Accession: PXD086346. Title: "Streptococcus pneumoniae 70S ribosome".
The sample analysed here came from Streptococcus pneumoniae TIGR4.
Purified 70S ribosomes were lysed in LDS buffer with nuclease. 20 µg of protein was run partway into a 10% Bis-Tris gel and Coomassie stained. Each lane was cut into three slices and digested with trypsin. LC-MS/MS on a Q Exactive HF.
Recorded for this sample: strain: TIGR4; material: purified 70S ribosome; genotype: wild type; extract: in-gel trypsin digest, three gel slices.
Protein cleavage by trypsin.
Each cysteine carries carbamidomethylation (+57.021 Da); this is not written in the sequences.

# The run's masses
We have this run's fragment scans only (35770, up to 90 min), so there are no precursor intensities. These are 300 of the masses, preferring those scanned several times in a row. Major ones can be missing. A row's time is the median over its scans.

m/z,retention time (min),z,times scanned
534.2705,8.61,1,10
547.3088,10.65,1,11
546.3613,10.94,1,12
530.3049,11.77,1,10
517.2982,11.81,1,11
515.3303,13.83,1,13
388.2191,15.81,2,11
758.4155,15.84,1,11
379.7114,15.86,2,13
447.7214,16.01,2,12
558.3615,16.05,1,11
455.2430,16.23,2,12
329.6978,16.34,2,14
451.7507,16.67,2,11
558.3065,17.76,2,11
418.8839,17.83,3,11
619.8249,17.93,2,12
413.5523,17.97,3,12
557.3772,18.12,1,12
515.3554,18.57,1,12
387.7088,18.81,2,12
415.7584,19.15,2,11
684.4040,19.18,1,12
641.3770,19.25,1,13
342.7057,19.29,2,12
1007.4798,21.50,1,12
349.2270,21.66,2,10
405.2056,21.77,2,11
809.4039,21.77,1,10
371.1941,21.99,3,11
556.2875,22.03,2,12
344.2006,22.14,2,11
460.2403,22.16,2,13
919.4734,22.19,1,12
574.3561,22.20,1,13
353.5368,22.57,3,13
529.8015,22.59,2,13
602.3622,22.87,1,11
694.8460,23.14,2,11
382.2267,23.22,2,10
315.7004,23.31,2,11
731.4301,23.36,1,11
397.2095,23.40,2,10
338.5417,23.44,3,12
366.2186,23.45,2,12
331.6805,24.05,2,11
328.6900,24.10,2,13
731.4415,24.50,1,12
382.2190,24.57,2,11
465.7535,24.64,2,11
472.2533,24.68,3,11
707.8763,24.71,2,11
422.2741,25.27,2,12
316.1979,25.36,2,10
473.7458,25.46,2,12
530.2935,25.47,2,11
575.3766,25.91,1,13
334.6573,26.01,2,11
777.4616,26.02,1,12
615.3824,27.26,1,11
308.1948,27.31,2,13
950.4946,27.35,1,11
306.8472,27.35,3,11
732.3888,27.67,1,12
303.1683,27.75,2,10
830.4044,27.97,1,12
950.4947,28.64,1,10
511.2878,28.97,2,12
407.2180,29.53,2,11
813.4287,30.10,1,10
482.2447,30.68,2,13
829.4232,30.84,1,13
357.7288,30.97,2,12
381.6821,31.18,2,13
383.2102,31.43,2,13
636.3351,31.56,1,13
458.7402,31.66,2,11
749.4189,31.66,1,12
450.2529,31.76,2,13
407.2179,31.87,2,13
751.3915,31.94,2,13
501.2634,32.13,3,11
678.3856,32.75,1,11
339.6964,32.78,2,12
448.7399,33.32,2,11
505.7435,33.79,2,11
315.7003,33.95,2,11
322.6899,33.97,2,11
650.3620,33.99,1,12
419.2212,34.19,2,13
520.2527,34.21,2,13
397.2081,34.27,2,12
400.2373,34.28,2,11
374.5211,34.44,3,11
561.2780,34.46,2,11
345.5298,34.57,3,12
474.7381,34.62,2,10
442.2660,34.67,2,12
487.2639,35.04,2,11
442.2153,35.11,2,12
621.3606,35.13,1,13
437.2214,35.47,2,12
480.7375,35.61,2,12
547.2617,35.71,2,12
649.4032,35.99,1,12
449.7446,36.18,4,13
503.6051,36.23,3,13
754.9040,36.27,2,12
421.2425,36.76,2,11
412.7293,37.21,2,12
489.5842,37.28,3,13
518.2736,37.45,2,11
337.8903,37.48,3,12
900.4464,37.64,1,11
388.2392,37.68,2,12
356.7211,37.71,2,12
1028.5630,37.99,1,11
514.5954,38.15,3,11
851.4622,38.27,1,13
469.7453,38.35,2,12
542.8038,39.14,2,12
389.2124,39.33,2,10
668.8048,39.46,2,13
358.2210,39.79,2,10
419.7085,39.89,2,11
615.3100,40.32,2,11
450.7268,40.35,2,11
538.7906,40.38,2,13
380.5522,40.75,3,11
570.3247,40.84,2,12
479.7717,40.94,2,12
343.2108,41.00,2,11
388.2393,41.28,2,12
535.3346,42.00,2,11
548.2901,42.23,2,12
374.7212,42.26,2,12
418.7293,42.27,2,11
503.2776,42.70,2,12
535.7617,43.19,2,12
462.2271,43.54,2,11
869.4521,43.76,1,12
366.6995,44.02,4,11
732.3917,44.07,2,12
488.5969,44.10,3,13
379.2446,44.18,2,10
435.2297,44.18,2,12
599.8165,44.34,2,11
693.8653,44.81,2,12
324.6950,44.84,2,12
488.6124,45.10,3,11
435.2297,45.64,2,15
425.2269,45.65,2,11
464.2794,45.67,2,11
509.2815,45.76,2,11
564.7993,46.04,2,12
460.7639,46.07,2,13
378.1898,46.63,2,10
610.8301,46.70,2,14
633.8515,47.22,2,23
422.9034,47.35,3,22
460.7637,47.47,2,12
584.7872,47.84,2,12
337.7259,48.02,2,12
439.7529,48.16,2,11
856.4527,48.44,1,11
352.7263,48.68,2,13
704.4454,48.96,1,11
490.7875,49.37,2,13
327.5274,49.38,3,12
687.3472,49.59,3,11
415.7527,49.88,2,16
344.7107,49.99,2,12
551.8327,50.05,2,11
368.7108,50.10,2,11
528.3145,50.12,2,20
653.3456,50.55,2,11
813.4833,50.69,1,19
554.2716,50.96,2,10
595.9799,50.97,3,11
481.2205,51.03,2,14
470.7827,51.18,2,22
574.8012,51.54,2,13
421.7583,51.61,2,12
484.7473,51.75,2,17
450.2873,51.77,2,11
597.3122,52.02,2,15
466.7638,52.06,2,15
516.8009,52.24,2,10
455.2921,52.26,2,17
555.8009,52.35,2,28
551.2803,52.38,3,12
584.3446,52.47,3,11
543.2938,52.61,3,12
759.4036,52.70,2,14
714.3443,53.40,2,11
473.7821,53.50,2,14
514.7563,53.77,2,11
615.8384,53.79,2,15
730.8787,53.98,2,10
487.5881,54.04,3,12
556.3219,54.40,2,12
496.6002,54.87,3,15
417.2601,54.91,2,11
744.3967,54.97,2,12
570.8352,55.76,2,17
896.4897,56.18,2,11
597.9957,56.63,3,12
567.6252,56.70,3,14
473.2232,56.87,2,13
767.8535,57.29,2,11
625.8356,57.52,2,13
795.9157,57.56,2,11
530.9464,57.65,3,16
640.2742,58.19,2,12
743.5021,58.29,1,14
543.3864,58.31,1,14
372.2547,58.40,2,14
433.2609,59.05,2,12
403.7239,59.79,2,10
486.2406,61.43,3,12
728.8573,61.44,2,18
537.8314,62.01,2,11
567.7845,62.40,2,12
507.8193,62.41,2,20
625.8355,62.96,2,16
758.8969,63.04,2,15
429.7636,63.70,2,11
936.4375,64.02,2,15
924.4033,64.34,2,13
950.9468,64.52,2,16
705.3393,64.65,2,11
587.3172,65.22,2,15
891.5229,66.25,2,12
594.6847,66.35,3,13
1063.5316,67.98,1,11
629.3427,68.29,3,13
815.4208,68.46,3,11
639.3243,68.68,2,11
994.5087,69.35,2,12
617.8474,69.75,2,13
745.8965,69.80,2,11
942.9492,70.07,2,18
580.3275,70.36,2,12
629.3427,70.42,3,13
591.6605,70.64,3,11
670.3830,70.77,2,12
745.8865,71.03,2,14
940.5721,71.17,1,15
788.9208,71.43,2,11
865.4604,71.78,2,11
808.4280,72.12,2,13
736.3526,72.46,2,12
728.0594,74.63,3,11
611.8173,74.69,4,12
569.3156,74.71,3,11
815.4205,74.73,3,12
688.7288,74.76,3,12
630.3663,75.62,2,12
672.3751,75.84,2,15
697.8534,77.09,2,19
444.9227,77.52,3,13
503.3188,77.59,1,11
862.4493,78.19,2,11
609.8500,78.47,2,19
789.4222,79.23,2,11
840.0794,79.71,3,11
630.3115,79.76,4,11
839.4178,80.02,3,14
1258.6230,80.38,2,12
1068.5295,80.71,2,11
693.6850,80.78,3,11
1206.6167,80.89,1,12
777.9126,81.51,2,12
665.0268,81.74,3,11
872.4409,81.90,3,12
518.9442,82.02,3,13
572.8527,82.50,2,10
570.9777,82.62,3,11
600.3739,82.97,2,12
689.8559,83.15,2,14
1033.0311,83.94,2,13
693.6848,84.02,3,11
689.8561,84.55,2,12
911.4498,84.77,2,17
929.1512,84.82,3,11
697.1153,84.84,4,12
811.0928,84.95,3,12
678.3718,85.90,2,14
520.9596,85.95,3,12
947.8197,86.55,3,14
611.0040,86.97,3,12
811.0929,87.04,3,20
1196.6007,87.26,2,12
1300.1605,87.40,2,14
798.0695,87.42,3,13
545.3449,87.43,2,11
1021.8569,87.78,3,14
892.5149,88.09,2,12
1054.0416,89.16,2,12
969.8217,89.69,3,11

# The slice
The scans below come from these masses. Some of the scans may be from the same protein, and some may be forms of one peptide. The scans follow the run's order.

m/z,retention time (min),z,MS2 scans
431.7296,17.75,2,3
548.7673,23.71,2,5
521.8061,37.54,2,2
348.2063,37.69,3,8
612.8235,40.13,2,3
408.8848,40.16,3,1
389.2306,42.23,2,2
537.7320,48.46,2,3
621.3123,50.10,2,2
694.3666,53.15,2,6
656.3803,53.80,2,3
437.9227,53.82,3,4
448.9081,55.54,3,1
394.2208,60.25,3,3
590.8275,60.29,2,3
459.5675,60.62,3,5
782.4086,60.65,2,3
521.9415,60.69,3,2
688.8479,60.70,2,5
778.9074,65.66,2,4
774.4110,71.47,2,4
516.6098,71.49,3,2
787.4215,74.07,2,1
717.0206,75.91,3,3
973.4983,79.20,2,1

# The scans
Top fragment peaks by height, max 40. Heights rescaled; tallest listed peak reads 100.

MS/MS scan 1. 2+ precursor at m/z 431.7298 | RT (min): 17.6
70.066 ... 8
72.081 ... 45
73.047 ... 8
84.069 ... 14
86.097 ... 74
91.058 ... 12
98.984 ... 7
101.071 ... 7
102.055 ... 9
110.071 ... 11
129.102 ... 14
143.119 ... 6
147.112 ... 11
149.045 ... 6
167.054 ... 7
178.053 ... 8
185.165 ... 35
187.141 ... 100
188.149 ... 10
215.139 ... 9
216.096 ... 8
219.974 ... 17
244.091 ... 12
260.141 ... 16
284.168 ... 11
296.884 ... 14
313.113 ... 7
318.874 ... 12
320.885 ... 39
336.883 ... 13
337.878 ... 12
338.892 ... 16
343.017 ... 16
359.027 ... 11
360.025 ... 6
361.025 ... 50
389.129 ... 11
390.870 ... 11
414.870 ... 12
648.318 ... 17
Top hit: TLSGDELK
Chance of being right: 70%
From: Capsular polysaccharide biosynthesis protein (SP_0103, A0A0H2UMZ0), if the peptide is right
Peaks accounted for: 86.10 (imm(L/I)) | 102.06 (imm(E)) | 129.10 (y1-H2O) | 147.11 (y1) | 187.14 (a2) | 215.14 (b2) | 389.13 (internal SGDE) | 648.32 (y6)

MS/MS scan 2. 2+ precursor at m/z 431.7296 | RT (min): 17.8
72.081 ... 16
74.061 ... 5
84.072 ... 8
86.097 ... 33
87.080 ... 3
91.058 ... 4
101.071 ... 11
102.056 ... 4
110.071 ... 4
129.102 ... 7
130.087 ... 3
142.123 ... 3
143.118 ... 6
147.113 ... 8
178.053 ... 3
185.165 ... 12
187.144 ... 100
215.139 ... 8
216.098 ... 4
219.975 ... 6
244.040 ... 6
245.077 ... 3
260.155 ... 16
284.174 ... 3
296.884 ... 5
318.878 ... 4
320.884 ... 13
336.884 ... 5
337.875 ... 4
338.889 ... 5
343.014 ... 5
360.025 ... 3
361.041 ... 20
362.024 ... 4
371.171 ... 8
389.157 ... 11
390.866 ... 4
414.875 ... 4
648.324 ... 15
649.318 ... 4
Top hit: TLSGDELK
Chance of being right: 80%
From: Capsular polysaccharide biosynthesis protein (SP_0103, A0A0H2UMZ0), if the peptide is right
Peaks accounted for: 74.06 (a1) | 86.10 (imm(L/I)) | 102.06 (imm(E)) | 129.10 (y1-H2O) | 130.09 (y1-NH3) | 147.11 (y1) | 187.14 (a2) | 215.14 (b2) | 245.08 (internal DE) | 648.32 (y6)

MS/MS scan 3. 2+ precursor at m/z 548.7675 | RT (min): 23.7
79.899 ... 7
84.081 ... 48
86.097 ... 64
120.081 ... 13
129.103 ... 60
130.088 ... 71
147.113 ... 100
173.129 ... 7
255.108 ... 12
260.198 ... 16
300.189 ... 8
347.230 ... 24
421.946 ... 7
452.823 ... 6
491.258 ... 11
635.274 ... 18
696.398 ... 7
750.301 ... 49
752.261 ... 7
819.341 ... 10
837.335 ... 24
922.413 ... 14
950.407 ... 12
Top hit: DRESFDSLK
Chance of being right: 99%
From: Polysaccharide pyruvyl transferase domain-containing protein (SP_0355, A0A0H2UNJ0)
Peaks accounted for: 84.08 (imm(K-NH3)) | 86.10 (imm(L/I)) | 120.08 (imm(F)) | 129.10 (y1-H2O) | 130.09 (y1-NH3) | 147.11 (y1) | 255.11 (b2-NH3) | 260.20 (y2) | 347.23 (y3) | 491.26 (y8²⁺) | 635.27 (b5) | 750.30 (b6) | 819.34 (b7-H2O) | 837.34 (b7) | 950.41 (b8)

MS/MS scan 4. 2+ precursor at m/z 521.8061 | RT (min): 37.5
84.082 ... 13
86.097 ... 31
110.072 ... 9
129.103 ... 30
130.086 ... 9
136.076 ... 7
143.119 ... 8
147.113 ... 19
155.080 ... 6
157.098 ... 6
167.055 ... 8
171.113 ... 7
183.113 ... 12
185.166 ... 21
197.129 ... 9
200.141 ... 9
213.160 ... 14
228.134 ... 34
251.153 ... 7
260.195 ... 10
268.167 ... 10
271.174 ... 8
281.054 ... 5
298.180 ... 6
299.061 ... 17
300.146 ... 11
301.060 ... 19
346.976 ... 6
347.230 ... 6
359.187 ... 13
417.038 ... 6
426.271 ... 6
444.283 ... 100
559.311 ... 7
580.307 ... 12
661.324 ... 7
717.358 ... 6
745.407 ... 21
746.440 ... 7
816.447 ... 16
Top hit: LVIHAGAYAK
Chance of being right: 90%
From: Capsular polysaccharide biosynthesis protein (SP_0103, A0A0H2UMZ0)
Peaks accounted for: 84.08 (imm(K-NH3)) | 86.10 (imm(L/I)) | 110.07 (imm(H)) | 129.10 (y1-H2O) | 130.09 (y1-NH3) | 136.08 (imm(Y)) | 147.11 (y1) | 185.17 (a2) | 200.14 (y2-H2O) | 213.16 (b2) | 359.19 (y7²⁺) | 580.31 (y6) | 717.36 (y7)
Apparently also in the isolation window: AGVASVDPSIK, charge 2, m/z 522.29; its peaks: 228.13 (b3) | 260.20 (y2) | 347.23 (y3) | 444.28 (y4) | 559.31 (y5) | 745.41 (y7) | 816.45 (y8)

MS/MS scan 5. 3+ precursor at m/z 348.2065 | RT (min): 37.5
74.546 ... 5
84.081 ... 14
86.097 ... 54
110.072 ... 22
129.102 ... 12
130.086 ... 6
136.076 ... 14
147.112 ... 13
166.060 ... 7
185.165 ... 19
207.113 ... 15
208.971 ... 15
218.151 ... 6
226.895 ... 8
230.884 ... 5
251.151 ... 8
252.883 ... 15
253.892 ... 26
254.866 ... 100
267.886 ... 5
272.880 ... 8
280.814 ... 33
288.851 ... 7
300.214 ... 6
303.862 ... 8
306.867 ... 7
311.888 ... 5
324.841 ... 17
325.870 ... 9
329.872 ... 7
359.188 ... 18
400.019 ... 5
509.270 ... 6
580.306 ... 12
Same neutral mass as scan 4, at another charge and at about the same time. The peaks in common include scan 4's y1, y6 and y7²⁺.
Top hit: LVIHAGAYAK
Chance of being right: 99%
From: Capsular polysaccharide biosynthesis protein (SP_0103, A0A0H2UMZ0)
Peaks accounted for: 84.08 (imm(K-NH3)) | 86.10 (imm(L/I)) | 110.07 (imm(H)) | 129.10 (y1-H2O) | 130.09 (y1-NH3) | 136.08 (imm(Y)) | 147.11 (y1) | 185.17 (a2) | 218.15 (y2) | 359.19 (y7²⁺) | 509.27 (y5) | 580.31 (y6)

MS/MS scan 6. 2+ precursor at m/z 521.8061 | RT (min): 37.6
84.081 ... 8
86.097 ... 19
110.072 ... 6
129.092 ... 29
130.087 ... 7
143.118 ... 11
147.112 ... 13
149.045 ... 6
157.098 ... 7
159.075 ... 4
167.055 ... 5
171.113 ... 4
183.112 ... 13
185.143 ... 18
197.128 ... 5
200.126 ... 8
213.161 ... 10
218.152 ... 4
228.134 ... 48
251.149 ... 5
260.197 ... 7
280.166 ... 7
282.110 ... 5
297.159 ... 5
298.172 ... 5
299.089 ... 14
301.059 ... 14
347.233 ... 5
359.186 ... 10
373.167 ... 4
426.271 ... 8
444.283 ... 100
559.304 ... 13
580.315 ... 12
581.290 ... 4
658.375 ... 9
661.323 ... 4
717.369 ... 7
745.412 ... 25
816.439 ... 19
The same precursor as scan 4 and at about the same time. The peaks in common include that scan's b2, y1, y6, y7 and y7²⁺.
Top hit: LVIHAGAYAK
Chance of being right: 99%
From: Capsular polysaccharide biosynthesis protein (SP_0103, A0A0H2UMZ0)
Peaks accounted for: 84.08 (imm(K-NH3)) | 86.10 (imm(L/I)) | 110.07 (imm(H)) | 130.09 (y1-NH3) | 147.11 (y1) | 213.16 (b2) | 218.15 (y2) | 359.19 (y7²⁺) | 580.32 (y6) | 717.37 (y7)
Apparently also in the isolation window: AGVASVDPSIK, charge 2, m/z 522.29; its peaks: 228.13 (b3) | 260.20 (y2) | 347.23 (y3) | 444.28 (y4) | 658.38 (y6) | 745.41 (y7)

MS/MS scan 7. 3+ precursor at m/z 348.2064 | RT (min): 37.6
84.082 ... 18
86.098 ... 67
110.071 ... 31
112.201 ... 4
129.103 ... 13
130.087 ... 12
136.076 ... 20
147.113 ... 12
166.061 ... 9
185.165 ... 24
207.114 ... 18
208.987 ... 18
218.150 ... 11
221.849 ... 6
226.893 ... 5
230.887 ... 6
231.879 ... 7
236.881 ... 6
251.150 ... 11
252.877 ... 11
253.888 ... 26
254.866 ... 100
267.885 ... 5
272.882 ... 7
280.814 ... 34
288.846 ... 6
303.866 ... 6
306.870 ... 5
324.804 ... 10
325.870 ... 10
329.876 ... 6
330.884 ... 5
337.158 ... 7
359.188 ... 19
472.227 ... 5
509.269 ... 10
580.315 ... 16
Same neutral mass as scan 4, in a different charge state and at about the same time. Recurring here: scan 4's y1, y6 and y7²⁺.
Top hit: LVIHAGAYAK
Chance of being right: 99%
From: Capsular polysaccharide biosynthesis protein (SP_0103, A0A0H2UMZ0)
Peaks accounted for: 84.08 (imm(K-NH3)) | 86.10 (imm(L/I)) | 110.07 (imm(H)) | 129.10 (y1-H2O) | 130.09 (y1-NH3) | 136.08 (imm(Y)) | 147.11 (y1) | 185.17 (a2) | 218.15 (y2) | 359.19 (y7²⁺) | 509.27 (y5) | 580.32 (y6)

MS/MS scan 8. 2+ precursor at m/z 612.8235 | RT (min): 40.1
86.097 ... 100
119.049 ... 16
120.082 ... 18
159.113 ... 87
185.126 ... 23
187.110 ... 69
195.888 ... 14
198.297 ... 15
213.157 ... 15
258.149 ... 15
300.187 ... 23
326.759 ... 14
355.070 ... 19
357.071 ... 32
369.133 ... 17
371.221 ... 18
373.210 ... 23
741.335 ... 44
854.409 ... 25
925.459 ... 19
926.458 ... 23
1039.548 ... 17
Top hit: SVIAIACHPEK
Chance of being right: 99%
From: Polysaccharide pyruvyl transferase domain-containing protein (SP_0355, A0A0H2UNJ0)
Peaks accounted for: 86.10 (imm(L/I)) | 159.11 (a2) | 187.11 (b2) | 258.15 (y2-H2O) | 300.19 (b3) | 369.13 (internal ACH) | 373.21 (y3) | 741.34 (y6) | 854.41 (y7) | 925.46 (y8)

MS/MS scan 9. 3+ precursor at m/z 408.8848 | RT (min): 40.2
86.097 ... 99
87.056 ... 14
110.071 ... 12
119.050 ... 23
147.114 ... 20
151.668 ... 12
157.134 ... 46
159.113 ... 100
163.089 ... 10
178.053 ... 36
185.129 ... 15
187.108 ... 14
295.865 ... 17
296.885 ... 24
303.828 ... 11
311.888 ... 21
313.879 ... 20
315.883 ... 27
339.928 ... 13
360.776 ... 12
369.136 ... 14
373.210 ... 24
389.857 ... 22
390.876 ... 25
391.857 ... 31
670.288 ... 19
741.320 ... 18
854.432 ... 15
Top hit: SVIAIACHPEK
Chance of being right: 99%
From: Polysaccharide pyruvyl transferase domain-containing protein (SP_0355, A0A0H2UNJ0)
Peaks accounted for: 86.10 (imm(L/I)) | 110.07 (imm(H)) | 147.11 (y1) | 157.13 (internal IA-CO) | 159.11 (a2) | 185.13 (internal IA) | 187.11 (b2) | 369.14 (internal ACH) | 373.21 (y3) | 854.43 (y7)

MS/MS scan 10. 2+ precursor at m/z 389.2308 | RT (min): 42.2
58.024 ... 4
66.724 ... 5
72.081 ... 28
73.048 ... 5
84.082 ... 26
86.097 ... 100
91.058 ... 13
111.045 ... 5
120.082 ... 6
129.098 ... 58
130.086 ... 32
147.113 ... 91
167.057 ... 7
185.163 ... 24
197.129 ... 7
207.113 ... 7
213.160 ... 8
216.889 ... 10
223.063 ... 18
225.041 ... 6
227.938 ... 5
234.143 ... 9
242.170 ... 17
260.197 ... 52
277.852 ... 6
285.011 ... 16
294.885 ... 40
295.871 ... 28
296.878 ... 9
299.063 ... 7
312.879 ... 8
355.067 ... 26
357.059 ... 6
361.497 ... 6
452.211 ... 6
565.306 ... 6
Top hit: VLLSMSK
Chance of being right: 85%
From: Glycosyl transferase, group 1 (SP_1366, A0A0H2UQS0)
Peaks accounted for: 72.08 (imm(V)) | 84.08 (imm(K-NH3)) | 86.10 (imm(L/I)) | 130.09 (y1-NH3) | 147.11 (y1) | 185.16 (a2) | 213.16 (b2) | 234.14 (y2) | 452.21 (y4) | 565.31 (y5)

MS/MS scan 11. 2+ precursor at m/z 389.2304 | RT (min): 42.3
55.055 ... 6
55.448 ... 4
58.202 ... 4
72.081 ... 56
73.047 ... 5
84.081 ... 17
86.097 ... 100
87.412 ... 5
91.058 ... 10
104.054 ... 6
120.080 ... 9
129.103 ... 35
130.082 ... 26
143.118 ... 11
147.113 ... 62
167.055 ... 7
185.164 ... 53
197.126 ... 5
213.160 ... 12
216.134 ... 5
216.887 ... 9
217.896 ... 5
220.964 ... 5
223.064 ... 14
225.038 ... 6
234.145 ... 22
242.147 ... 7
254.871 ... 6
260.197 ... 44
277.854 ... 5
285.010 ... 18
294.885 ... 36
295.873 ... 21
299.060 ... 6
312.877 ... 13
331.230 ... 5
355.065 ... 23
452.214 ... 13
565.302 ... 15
The same precursor as scan 10 and at about the same time. Shared peaks include that scan's b2, y1, y2, y4 and y5.
Top hit: VLLSMSK
Chance of being right: 90%
From: Glycosyl transferase, group 1 (SP_1366, A0A0H2UQS0)
Peaks accounted for: 72.08 (imm(V)) | 84.08 (imm(K-NH3)) | 86.10 (imm(L/I)) | 104.05 (imm(M)) | 129.10 (y1-H2O) | 147.11 (y1) | 185.16 (a2) | 213.16 (b2) | 216.13 (y2-H2O) | 234.15 (y2) | 452.21 (y4) | 565.30 (y5)

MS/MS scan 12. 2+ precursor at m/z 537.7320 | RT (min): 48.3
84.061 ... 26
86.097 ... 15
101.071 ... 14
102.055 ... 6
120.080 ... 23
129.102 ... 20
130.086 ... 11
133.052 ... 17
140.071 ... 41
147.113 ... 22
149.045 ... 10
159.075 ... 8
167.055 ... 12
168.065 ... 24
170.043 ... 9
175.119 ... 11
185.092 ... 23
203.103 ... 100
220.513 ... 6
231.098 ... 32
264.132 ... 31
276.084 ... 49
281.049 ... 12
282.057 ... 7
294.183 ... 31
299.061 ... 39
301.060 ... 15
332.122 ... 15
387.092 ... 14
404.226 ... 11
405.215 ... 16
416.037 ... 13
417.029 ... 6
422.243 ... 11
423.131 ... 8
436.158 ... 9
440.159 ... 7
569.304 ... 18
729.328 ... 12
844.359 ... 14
Top hit: TEDCFQFK
Chance of being right: 99%
From: Polysaccharide pyruvyl transferase domain-containing protein (SP_0355, A0A0H2UNJ0)
Peaks accounted for: 101.07 (imm(Q)) | 102.06 (imm(E)) | 120.08 (imm(F)) | 129.10 (y1-H2O) | 130.09 (y1-NH3) | 147.11 (y1) | 203.10 (a2) | 231.10 (b2) | 294.18 (y2) | 404.23 (y3-H2O) | 405.22 (y3-NH3) | 422.24 (y3) | 423.13 (internal DCF) | 569.30 (y4) | 729.33 (y5) | 844.36 (y6)

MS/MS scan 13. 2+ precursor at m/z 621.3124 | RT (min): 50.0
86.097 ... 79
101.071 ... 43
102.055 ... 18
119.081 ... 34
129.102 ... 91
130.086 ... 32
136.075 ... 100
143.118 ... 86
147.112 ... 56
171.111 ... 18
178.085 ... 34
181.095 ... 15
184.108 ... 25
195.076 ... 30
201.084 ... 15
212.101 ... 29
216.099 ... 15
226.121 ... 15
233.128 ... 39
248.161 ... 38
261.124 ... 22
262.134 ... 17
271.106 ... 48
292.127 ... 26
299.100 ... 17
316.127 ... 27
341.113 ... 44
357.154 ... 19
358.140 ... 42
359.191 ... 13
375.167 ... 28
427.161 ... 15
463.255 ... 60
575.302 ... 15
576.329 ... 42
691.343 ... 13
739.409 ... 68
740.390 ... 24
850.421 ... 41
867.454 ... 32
Top hit: NPYQYLSQTK
Chance of being right: 99%
From: Glycosyl transferase, group 1 (SP_1366, A0A0H2UQS0)
Peaks accounted for: 86.10 (imm(L/I)) | 101.07 (imm(Q)) | 129.10 (y1-H2O) | 130.09 (y1-NH3) | 136.08 (imm(Y)) | 147.11 (y1) | 184.11 (a2) | 195.08 (b2-NH3) | 212.10 (b2) | 216.10 (internal SQ) | 233.13 (internal PY-CO) | 248.16 (y2) | 261.12 (internal PY) | 292.13 (internal YQ) | 357.15 (b3-H2O) | 358.14 (b3-NH3) | 359.19 (y3-NH3) | 375.17 (b3) | 463.26 (y4) | 576.33 (y5) | 739.41 (y6) | 850.42 (y7-NH3) | 867.45 (y7)

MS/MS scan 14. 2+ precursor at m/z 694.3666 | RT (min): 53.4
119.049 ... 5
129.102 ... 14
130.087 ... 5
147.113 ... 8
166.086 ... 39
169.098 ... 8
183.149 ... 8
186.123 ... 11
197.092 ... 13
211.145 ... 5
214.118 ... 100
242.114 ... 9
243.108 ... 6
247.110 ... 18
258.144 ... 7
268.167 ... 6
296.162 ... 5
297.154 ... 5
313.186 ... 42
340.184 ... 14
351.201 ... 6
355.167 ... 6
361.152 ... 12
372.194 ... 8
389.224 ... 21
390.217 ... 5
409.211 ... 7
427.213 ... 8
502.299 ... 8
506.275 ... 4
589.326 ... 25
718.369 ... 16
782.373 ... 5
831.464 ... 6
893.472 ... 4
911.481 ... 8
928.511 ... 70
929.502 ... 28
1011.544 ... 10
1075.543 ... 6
Top hit: VNVM(+15.99)PLESINQK
Chance of being right: 99%
From: Capsular polysaccharide biosynthesis protein (SP_0103, A0A0H2UMZ0)
Peaks accounted for: 129.10 (y1-H2O) | 130.09 (y1-NH3) | 147.11 (y1) | 183.15 (internal PL-CO) | 186.12 (a2) | 197.09 (b2-NH3) | 211.15 (internal PL) | 214.12 (b2) | 243.11 (internal NQ) | 247.11 (internal VM(+15.99)) | 258.14 (y2-NH3) | 296.16 (b3-NH3) | 313.19 (b3) | 340.18 (internal PLE) | 361.15 (internal NVM(+15.99)) | 372.19 (y3-NH3) | 502.30 (y4) | 589.33 (y5) | 718.37 (y6) | 782.37 (b7-NH3) | 831.46 (y7) | 911.48 (y8-NH3) | 928.51 (y8) | 1011.54 (y9-CH4SO) | 1075.54 (y9)

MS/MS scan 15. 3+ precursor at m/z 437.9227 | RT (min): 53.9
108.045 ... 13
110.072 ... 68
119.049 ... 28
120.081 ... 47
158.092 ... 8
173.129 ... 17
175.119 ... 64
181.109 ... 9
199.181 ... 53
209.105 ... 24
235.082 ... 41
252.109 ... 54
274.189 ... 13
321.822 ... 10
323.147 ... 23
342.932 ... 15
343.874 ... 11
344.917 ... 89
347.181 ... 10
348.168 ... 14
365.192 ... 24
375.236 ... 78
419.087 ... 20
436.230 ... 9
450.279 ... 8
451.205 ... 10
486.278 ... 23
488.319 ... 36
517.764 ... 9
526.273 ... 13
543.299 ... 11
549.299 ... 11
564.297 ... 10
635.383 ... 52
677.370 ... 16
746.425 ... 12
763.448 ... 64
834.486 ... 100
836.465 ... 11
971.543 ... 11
Top hit: IINHAQFITVR
Chance of being right: 99%
From: Polysaccharide pyruvyl transferase domain-containing protein (SP_0355, A0A0H2UNJ0)
Peaks accounted for: 110.07 (imm(H)) | 120.08 (imm(F)) | 158.09 (y1-NH3) | 175.12 (y1) | 181.11 (internal HA-CO) | 199.18 (a2) | 209.11 (internal HA) | 252.11 (internal NH) | 274.19 (y2) | 323.15 (internal NHA) | 365.19 (internal INH) | 375.24 (y3) | 436.23 (internal INHA) | 451.21 (internal NHAQ) | 486.28 (y8²⁺) | 488.32 (y4) | 543.30 (y9²⁺) | 635.38 (y5) | 677.37 (b6) | 746.43 (y6-NH3) | 763.45 (y6) | 834.49 (y7) | 971.54 (y8)

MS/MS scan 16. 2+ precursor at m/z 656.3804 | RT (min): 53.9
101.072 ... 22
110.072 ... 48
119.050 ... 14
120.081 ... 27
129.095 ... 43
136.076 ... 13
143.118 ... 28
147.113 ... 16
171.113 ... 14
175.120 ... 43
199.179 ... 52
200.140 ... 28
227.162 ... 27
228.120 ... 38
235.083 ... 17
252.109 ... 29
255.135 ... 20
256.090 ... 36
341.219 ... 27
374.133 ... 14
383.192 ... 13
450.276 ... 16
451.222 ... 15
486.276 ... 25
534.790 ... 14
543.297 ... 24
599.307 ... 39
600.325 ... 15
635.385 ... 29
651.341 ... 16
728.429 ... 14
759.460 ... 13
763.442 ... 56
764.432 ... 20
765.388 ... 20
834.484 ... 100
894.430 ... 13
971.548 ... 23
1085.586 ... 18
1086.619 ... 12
The same neutral mass as scan 15, at another charge and at about the same time. Recurring here: scan 15's y1, y5, y6, y7, y8, y8²⁺ and y9²⁺.
Top hit: IINHAQFITVR
Chance of being right: 99%
From: Polysaccharide pyruvyl transferase domain-containing protein (SP_0355, A0A0H2UNJ0)
Peaks accounted for: 101.07 (imm(Q)) | 110.07 (imm(H)) | 120.08 (imm(F)) | 175.12 (y1) | 199.18 (a2) | 252.11 (internal NH) | 341.22 (b3) | 486.28 (y8²⁺) | 534.79 (y9-NH3²⁺) | 543.30 (y9²⁺) | 635.39 (y5) | 763.44 (y6) | 834.48 (y7) | 971.55 (y8) | 1085.59 (y9)

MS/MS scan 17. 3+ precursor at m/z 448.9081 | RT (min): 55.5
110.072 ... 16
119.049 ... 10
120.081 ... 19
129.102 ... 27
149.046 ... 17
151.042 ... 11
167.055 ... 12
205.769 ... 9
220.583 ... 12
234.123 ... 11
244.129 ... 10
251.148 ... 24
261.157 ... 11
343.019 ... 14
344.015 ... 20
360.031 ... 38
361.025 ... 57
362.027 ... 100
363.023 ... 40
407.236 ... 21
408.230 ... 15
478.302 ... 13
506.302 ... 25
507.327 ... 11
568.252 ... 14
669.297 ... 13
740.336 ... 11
Top hit: LHVGVVATCFNK
Chance of being right: 99%
From: Polysaccharide pyruvyl transferase domain-containing protein (SP_0355, A0A0H2UNJ0)
Peaks accounted for: 110.07 (imm(H)) | 120.08 (imm(F)) | 129.10 (y1-H2O) | 244.13 (y2-NH3) | 251.15 (b2) | 261.16 (y2) | 407.24 (b4) | 506.30 (b5) | 568.25 (y4) | 669.30 (y5) | 740.34 (y6)

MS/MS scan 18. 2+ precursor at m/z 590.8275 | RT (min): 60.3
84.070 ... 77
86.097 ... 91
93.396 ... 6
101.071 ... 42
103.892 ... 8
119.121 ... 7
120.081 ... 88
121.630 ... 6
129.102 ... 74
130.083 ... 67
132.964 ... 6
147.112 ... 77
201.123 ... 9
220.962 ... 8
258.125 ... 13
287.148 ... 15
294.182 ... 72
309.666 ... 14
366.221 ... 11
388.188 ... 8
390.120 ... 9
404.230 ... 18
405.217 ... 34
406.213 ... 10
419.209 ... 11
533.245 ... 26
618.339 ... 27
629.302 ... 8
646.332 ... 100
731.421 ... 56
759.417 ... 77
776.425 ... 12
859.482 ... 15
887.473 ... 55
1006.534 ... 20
Top hit: FRDNLIQFK
Chance of being right: 99%
From: Polysaccharide pyruvyl transferase domain-containing protein (SP_0355, A0A0H2UNJ0)
Peaks accounted for: 86.10 (imm(L/I)) | 101.07 (imm(Q)) | 120.08 (imm(F)) | 129.10 (y1-H2O) | 147.11 (y1) | 258.13 (b4-H2O²⁺) | 287.15 (b2-NH3) | 294.18 (y2) | 404.23 (y3-H2O) | 405.22 (y3-NH3) | 419.21 (b3) | 533.25 (b4) | 618.34 (a5) | 629.30 (b5-NH3) | 646.33 (b5) | 731.42 (a6) | 759.42 (b6) | 859.48 (a7) | 887.47 (b7)

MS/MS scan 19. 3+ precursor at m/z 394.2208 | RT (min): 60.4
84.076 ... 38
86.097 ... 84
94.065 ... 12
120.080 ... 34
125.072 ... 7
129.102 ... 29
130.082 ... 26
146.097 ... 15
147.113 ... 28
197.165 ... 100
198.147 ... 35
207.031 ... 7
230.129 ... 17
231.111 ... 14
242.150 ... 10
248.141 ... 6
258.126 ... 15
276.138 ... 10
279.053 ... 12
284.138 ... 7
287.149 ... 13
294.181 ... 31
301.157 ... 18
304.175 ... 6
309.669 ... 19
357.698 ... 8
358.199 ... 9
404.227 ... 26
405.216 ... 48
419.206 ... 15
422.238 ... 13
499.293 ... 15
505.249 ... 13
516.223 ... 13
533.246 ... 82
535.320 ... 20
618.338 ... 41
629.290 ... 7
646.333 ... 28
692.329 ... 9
Same neutral mass as scan 18, at another charge and at about the same time. Shared peaks include scan 18's b3, b4, b5, y1 and y2.
Top hit: FRDNLIQFK
Chance of being right: 99%
From: Polysaccharide pyruvyl transferase domain-containing protein (SP_0355, A0A0H2UNJ0)
Peaks accounted for: 86.10 (imm(L/I)) | 120.08 (imm(F)) | 129.10 (y1-H2O) | 147.11 (y1) | 242.15 (internal IQ) | 258.13 (b4-H2O²⁺) | 287.15 (b2-NH3) | 294.18 (y2) | 304.18 (b2) | 404.23 (y3-H2O) | 405.22 (y3-NH3) | 419.21 (b3) | 422.24 (y3) | 505.25 (a4) | 516.22 (b4-NH3) | 533.25 (b4) | 535.32 (y4) | 618.34 (a5) | 646.33 (b5)

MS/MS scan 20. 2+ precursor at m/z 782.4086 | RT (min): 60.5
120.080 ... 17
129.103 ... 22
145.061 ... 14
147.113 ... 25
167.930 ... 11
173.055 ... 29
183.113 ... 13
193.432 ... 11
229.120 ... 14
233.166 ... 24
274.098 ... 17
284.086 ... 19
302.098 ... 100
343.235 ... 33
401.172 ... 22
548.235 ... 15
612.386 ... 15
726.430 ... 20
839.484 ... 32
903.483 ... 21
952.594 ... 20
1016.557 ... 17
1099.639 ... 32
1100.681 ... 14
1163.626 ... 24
Top hit: DGEVFILDM(+15.99)GKPVK
Chance of being right: 99%
From: Capsular polysaccharide biosynthesis protein (SP_0103, A0A0H2UMZ0)
Peaks accounted for: 120.08 (imm(F)) | 129.10 (y1-H2O) | 145.06 (a2) | 147.11 (y1) | 173.06 (b2) | 229.12 (internal EV) | 274.10 (a3) | 284.09 (b3-H2O) | 302.10 (b3) | 343.24 (y3) | 401.17 (b4) | 548.24 (b5) | 903.48 (y8)

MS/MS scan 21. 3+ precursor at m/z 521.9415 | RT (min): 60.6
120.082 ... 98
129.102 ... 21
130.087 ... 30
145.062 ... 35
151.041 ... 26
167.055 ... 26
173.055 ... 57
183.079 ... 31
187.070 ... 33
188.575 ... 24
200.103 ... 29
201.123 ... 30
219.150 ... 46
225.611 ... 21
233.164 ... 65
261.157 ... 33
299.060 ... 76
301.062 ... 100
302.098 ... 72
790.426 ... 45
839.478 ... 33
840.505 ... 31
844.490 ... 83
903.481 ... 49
Same neutral mass as scan 20, in a different charge state and at about the same time. Recurring here: that scan's b2, b3 and y8.
Top hit: DGEVFILDM(+15.99)GKPVK
Chance of being right: 90%
From: Capsular polysaccharide biosynthesis protein (SP_0103, A0A0H2UMZ0)
Peaks accounted for: 120.08 (imm(F)) | 129.10 (y1-H2O) | 130.09 (y1-NH3) | 145.06 (a2) | 173.06 (b2) | 302.10 (b3) | 790.43 (y7) | 903.48 (y8)

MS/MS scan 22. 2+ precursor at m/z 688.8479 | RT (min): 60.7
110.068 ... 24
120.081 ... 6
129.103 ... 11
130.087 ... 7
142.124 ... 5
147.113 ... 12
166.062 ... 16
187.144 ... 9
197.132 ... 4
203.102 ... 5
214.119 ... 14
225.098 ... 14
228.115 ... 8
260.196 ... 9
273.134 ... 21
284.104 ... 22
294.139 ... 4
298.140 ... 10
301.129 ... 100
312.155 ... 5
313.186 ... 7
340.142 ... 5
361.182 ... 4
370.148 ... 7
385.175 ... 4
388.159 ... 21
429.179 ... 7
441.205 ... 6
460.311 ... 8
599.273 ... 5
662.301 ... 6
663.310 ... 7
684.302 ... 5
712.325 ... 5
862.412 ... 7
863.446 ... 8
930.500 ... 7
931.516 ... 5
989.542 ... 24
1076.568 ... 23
Top hit: YHSPAEMTSLLK
Chance of being right: 90%
From: Polysaccharide pyruvyl transferase domain-containing protein (SP_0355, A0A0H2UNJ0)
Peaks accounted for: 129.10 (y1-H2O) | 130.09 (y1-NH3) | 147.11 (y1) | 225.10 (internal HS) | 260.20 (y2) | 273.13 (a2) | 298.14 (internal PAE) | 301.13 (b2) | 370.15 (b3-H2O) | 388.16 (b3) | 429.18 (internal PAEM) | 460.31 (y4) | 989.54 (y9) | 1076.57 (y10)

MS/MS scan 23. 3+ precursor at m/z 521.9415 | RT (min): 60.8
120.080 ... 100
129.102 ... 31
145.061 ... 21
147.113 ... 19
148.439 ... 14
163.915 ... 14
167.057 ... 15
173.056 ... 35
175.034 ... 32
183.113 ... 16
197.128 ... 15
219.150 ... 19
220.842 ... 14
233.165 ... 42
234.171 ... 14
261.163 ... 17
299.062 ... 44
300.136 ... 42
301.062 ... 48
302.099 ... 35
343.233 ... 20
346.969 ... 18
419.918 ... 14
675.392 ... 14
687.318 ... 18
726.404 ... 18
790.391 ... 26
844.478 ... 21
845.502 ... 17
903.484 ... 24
The same precursor as scan 21 and at about the same time. Recurring here: that scan's b2, b3 and y8.
Top hit: DGEVFILDM(+15.99)GKPVK
Chance of being right: 90%
From: Capsular polysaccharide biosynthesis protein (SP_0103, A0A0H2UMZ0)
Peaks accounted for: 120.08 (imm(F)) | 129.10 (y1-H2O) | 145.06 (a2) | 147.11 (y1) | 173.06 (b2) | 302.10 (b3) | 343.23 (y3) | 675.39 (y6) | 903.48 (y8)

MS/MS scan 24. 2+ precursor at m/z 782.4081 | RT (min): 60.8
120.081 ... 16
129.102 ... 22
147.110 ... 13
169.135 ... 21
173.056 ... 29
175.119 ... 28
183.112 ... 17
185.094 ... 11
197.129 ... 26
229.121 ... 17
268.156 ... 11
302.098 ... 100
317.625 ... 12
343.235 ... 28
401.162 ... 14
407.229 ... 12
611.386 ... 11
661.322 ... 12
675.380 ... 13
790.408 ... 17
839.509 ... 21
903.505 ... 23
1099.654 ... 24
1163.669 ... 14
The same precursor as scan 20 and at about the same time. The peaks in common include that scan's b2, b3, b4, y1 and y3.
Top hit: DGEVFILDM(+15.99)GKPVK
Chance of being right: 99%
From: Capsular polysaccharide biosynthesis protein (SP_0103, A0A0H2UMZ0)
Peaks accounted for: 120.08 (imm(F)) | 129.10 (y1-H2O) | 147.11 (y1) | 169.14 (internal PV-CO) | 173.06 (b2) | 197.13 (internal PV) | 302.10 (b3) | 343.24 (y3) | 401.16 (b4) | 611.39 (y6-CH4SO) | 661.32 (b6) | 675.38 (y6) | 790.41 (y7) | 903.51 (y8) | 1099.65 (y10-CH4SO) | 1163.67 (y10)

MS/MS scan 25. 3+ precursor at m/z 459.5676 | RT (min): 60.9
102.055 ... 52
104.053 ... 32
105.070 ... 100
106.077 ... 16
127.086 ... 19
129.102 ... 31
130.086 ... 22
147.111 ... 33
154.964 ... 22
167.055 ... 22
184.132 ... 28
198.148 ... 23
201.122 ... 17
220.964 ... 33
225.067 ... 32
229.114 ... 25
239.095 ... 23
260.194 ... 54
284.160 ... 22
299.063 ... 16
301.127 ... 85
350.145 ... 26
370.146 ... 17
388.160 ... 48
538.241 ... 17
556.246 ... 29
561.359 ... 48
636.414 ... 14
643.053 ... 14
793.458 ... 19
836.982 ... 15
The same neutral mass as scan 22, in a different charge state and at about the same time. Shared peaks include that scan's b2, b3, y1 and y2.
Top hit: YHSPAEMTSLLK
Chance of being right: 99%
From: Polysaccharide pyruvyl transferase domain-containing protein (SP_0355, A0A0H2UNJ0)
Peaks accounted for: 102.06 (imm(E)) | 104.05 (imm(M)) | 129.10 (y1-H2O) | 130.09 (y1-NH3) | 147.11 (y1) | 201.12 (internal SL) | 260.19 (y2) | 301.13 (b2) | 370.15 (b3-H2O) | 388.16 (b3) | 538.24 (b5-H2O) | 556.25 (b5) | 561.36 (y5)

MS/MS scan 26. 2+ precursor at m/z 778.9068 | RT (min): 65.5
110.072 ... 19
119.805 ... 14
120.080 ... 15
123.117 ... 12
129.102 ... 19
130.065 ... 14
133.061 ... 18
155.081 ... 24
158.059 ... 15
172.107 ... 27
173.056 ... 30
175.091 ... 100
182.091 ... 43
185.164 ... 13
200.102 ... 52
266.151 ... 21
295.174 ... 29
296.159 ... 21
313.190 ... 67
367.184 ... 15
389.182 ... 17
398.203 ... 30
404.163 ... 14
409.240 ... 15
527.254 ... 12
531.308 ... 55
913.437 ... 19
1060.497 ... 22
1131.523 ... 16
Top hit: QAIIAFANQTTHIE
Chance of being right: 90%
From: Capsular polysaccharide biosynthesis protein (SP_0103, A0A0H2UMZ0)
Peaks accounted for: 110.07 (imm(H)) | 120.08 (imm(F)) | 172.11 (a2) | 182.09 (b2-H2O) | 200.10 (b2) | 295.17 (b3-H2O) | 296.16 (b3-NH3) | 313.19 (b3) | 398.20 (y3) | 409.24 (b4-NH3) | 913.44 (y8) | 1060.50 (y9) | 1131.52 (y10)

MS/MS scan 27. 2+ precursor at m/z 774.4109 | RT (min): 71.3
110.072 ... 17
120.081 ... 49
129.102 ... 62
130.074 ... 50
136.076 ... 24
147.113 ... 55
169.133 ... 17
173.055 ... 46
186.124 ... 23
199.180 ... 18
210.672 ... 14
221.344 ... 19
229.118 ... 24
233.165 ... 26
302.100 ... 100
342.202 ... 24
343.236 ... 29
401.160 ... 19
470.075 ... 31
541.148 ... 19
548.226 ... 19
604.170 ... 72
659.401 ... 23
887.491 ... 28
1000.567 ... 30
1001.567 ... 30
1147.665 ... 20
Compared with scan 24, the neutral mass is about 15.99 Da lighter. Shared peaks include that scan's b2, b3, b4, y1 and y3. Shifted by that mass: scan 24's y6 to 659.40, y8 to 887.49, y10 to 1147.67.
Top hit: DGEVFILDMGKPVK
Chance of being right: 99%
From: Capsular polysaccharide biosynthesis protein (SP_0103, A0A0H2UMZ0)
Peaks accounted for: 120.08 (imm(F)) | 129.10 (y1-H2O) | 147.11 (y1) | 173.06 (b2) | 186.12 (internal GK) | 229.12 (internal EV) | 302.10 (b3) | 342.20 (internal ILD) | 343.24 (y3) | 401.16 (b4) | 548.23 (b5) | 659.40 (y6) | 887.49 (y8) | 1000.57 (y9) | 1001.57 (y9 iso1) | 1147.67 (y10)

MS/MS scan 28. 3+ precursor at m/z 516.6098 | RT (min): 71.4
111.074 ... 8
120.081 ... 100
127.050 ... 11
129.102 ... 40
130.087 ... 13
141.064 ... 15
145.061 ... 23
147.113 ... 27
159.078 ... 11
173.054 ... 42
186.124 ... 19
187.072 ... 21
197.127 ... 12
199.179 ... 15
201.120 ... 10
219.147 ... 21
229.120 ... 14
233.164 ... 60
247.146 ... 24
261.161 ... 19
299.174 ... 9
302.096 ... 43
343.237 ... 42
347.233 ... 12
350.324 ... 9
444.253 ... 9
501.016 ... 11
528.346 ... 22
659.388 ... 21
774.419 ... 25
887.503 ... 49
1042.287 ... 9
The same neutral mass as scan 27, at another charge and at about the same time. Shared peaks include that scan's b2, b3, y1, y3, y6 and y8.
Top hit: DGEVFILDMGKPVK
Chance of being right: 99%
From: Capsular polysaccharide biosynthesis protein (SP_0103, A0A0H2UMZ0)
Peaks accounted for: 120.08 (imm(F)) | 129.10 (y1-H2O) | 130.09 (y1-NH3) | 145.06 (a2) | 147.11 (y1) | 159.08 (internal GE-CO) | 173.05 (b2) | 186.12 (internal GK) | 187.07 (internal GE) | 197.13 (internal PV) | 201.12 (internal EV-CO) | 219.15 (internal VF-CO) | 229.12 (internal EV) | 233.16 (internal FI-CO) | 247.15 (internal VF) | 261.16 (internal FI) | 302.10 (b3) | 343.24 (y3) | 444.25 (y8²⁺) | 528.35 (y5) | 659.39 (y6) | 774.42 (y7) | 887.50 (y8)

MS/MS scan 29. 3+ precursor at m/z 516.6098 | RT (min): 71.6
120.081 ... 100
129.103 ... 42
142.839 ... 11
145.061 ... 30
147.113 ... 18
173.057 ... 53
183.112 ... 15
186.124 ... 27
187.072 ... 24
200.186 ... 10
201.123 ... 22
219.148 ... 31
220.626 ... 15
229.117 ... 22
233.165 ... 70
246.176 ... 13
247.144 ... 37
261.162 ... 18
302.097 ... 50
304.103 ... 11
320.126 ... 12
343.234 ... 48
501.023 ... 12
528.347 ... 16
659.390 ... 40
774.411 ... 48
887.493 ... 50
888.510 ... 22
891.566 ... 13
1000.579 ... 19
The same precursor as scan 28 and at about the same time. The peaks in common include scan 28's b2, b3, y1, y3, y5, y6 and y8.
Top hit: DGEVFILDMGKPVK
Chance of being right: 99%
From: Capsular polysaccharide biosynthesis protein (SP_0103, A0A0H2UMZ0)
Peaks accounted for: 120.08 (imm(F)) | 129.10 (y1-H2O) | 145.06 (a2) | 147.11 (y1) | 173.06 (b2) | 186.12 (internal GK) | 187.07 (internal GE) | 201.12 (internal EV-CO) | 219.15 (internal VF-CO) | 229.12 (internal EV) | 246.18 (y2) | 247.14 (internal VF) | 302.10 (b3) | 343.23 (y3) | 528.35 (y5) | 659.39 (y6) | 774.41 (b7) | 887.49 (y8) | 1000.58 (y9)

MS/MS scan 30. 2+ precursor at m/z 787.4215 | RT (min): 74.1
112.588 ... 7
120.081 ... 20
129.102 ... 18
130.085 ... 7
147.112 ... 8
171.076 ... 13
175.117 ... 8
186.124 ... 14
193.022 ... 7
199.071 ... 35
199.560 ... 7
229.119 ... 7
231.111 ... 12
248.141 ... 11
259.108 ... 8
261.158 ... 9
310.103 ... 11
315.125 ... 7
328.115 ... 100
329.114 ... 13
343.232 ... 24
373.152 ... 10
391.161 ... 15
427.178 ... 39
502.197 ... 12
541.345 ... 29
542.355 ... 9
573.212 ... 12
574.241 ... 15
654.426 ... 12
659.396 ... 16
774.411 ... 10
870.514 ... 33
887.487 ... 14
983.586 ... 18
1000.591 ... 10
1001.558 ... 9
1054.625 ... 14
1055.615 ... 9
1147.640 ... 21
Relative to scan 28, this peptide measures about 26.02 Da heavier. Shared peaks include that scan's y1, y3, y6, y7 and y8. Moved by the same mass: scan 28's b2 to 199.07, b3 to 328.12.
Top hit: (+26.02)-DGEVFILDMGKPVK
Chance of being right: 90%
From: Capsular polysaccharide biosynthesis protein (SP_0103, A0A0H2UMZ0)
Peaks accounted for: 120.08 (imm(F)) | 129.10 (y1-H2O) | 130.09 (y1-NH3) | 147.11 (y1) | 171.08 (a2) | 186.12 (internal GK) | 199.07 (b2) | 261.16 (internal FI) | 310.10 (b3-H2O) | 328.12 (b3) | 343.23 (y3) | 427.18 (b4) | 574.24 (b5) | 659.40 (y6) | 774.41 (y7) | 887.49 (y8) | 1000.59 (y9) | 1147.64 (y10)

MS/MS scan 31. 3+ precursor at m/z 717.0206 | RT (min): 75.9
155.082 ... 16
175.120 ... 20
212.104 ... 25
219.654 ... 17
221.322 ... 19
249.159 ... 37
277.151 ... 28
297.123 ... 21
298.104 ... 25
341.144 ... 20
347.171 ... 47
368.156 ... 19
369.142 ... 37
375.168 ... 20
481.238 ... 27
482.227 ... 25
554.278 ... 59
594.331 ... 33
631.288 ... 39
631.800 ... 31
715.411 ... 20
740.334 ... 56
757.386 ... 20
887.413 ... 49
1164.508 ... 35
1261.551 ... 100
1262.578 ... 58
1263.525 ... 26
Top hit: QADAILYIPGGYFGEGHNAR
Chance of being right: 90%
From: Polysaccharide pyruvyl transferase domain-containing protein (SP_0355, A0A0H2UNJ0)
Peaks accounted for: 155.08 (internal PG) | 175.12 (y1) | 212.10 (internal PGG) | 297.12 (b3-H2O) | 298.10 (b3-NH3) | 368.16 (b4-H2O) | 369.14 (b4-NH3) | 375.17 (internal PGGY) | 481.24 (b5-H2O) | 482.23 (b5-NH3) | 554.28 (y5) | 594.33 (b6-H2O) | 631.29 (y12²⁺) | 740.33 (y7) | 757.39 (b7-H2O) | 887.41 (y8) | 1164.51 (y11) | 1261.55 (y12)

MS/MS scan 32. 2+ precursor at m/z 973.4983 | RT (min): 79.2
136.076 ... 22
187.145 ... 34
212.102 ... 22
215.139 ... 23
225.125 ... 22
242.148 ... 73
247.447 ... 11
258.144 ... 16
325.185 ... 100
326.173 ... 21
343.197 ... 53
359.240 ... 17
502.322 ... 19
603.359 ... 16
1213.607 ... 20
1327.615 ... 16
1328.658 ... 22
Top hit: LQTIYNGYDFQTILEK
Chance of being right: 90%
From: Glycosyl transferase, group 1 (SP_1366, A0A0H2UQS0)
Peaks accounted for: 136.08 (imm(Y)) | 187.15 (internal TI-CO) | 215.14 (internal TI) | 225.13 (b2-NH3) | 242.15 (b2) | 258.14 (y2-H2O) | 325.19 (b3-H2O) | 326.17 (b3-NH3) | 343.20 (b3) | 502.32 (y4) | 603.36 (y5) | 1213.61 (y10)

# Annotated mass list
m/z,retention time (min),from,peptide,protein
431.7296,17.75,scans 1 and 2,TLSGDELK (uncertain),"Capsular polysaccharide biosynthesis protein (A0A0H2UMZ0), if the peptide is right"
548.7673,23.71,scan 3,DRESFDSLK,Polysaccharide pyruvyl transferase domain-containing protein (A0A0H2UNJ0)
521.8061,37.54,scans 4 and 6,LVIHAGAYAK,Capsular polysaccharide biosynthesis protein (A0A0H2UMZ0)
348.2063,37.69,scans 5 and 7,LVIHAGAYAK,Capsular polysaccharide biosynthesis protein (A0A0H2UMZ0)
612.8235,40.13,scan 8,SVIAIACHPEK,Polysaccharide pyruvyl transferase domain-containing protein (A0A0H2UNJ0)
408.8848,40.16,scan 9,SVIAIACHPEK,Polysaccharide pyruvyl transferase domain-containing protein (A0A0H2UNJ0)
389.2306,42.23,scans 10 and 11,VLLSMSK,"Glycosyl transferase, group 1 (A0A0H2UQS0)"
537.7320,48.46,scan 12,TEDCFQFK,Polysaccharide pyruvyl transferase domain-containing protein (A0A0H2UNJ0)
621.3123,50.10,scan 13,NPYQYLSQTK,"Glycosyl transferase, group 1 (A0A0H2UQS0)"
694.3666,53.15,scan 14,VNVM(+15.99)PLESINQK,Capsular polysaccharide biosynthesis protein (A0A0H2UMZ0)
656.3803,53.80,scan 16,IINHAQFITVR,Polysaccharide pyruvyl transferase domain-containing protein (A0A0H2UNJ0)
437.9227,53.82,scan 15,IINHAQFITVR,Polysaccharide pyruvyl transferase domain-containing protein (A0A0H2UNJ0)
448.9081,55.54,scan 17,LHVGVVATCFNK,Polysaccharide pyruvyl transferase domain-containing protein (A0A0H2UNJ0)
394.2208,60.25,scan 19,FRDNLIQFK,Polysaccharide pyruvyl transferase domain-containing protein (A0A0H2UNJ0)
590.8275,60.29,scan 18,FRDNLIQFK,Polysaccharide pyruvyl transferase domain-containing protein (A0A0H2UNJ0)
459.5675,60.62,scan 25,YHSPAEMTSLLK,Polysaccharide pyruvyl transferase domain-containing protein (A0A0H2UNJ0)
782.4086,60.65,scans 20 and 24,DGEVFILDM(+15.99)GKPVK,Capsular polysaccharide biosynthesis protein (A0A0H2UMZ0)
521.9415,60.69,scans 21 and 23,DGEVFILDM(+15.99)GKPVK,Capsular polysaccharide biosynthesis protein (A0A0H2UMZ0)
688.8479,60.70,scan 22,YHSPAEMTSLLK,Polysaccharide pyruvyl transferase domain-containing protein (A0A0H2UNJ0)
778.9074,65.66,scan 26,QAIIAFANQTTHIE,Capsular polysaccharide biosynthesis protein (A0A0H2UMZ0)
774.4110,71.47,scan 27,DGEVFILDMGKPVK,Capsular polysaccharide biosynthesis protein (A0A0H2UMZ0)
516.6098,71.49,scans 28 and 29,DGEVFILDMGKPVK,Capsular polysaccharide biosynthesis protein (A0A0H2UMZ0)
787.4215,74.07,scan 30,(+26.02)-DGEVFILDMGKPVK,Capsular polysaccharide biosynthesis protein (A0A0H2UMZ0)
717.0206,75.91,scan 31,QADAILYIPGGYFGEGHNAR,Polysaccharide pyruvyl transferase domain-containing protein (A0A0H2UNJ0)
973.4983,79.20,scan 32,LQTIYNGYDFQTILEK,"Glycosyl transferase, group 1 (A0A0H2UQS0)"

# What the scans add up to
- Scans 3, 8, 9, 12, 15, 16, 17, 18, 19, 22, 25 and 31: 8 peptides of Polysaccharide pyruvyl transferase domain-containing protein (SP_0355, A0A0H2UNJ0). These scans cover residues 64-92, 130-149, 244-263 and 273-295 of its 360 residues.
- Scans 4, 5, 6, 7, 14, 20, 21, 23, 24, 26, 27, 28, 29 and 30: 4 peptides of Capsular polysaccharide biosynthesis protein (SP_0103, A0A0H2UMZ0). These scans cover residues 499-522, 578-589 and 603-616 of its 616 residues. Scans 1 and 2 may belong here too.
- Scans 10, 11, 13 and 32: 3 peptides of Glycosyl transferase, group 1 (SP_1366, A0A0H2UQS0). These scans cover residues 172-187 and 265-281 of its 367 residues.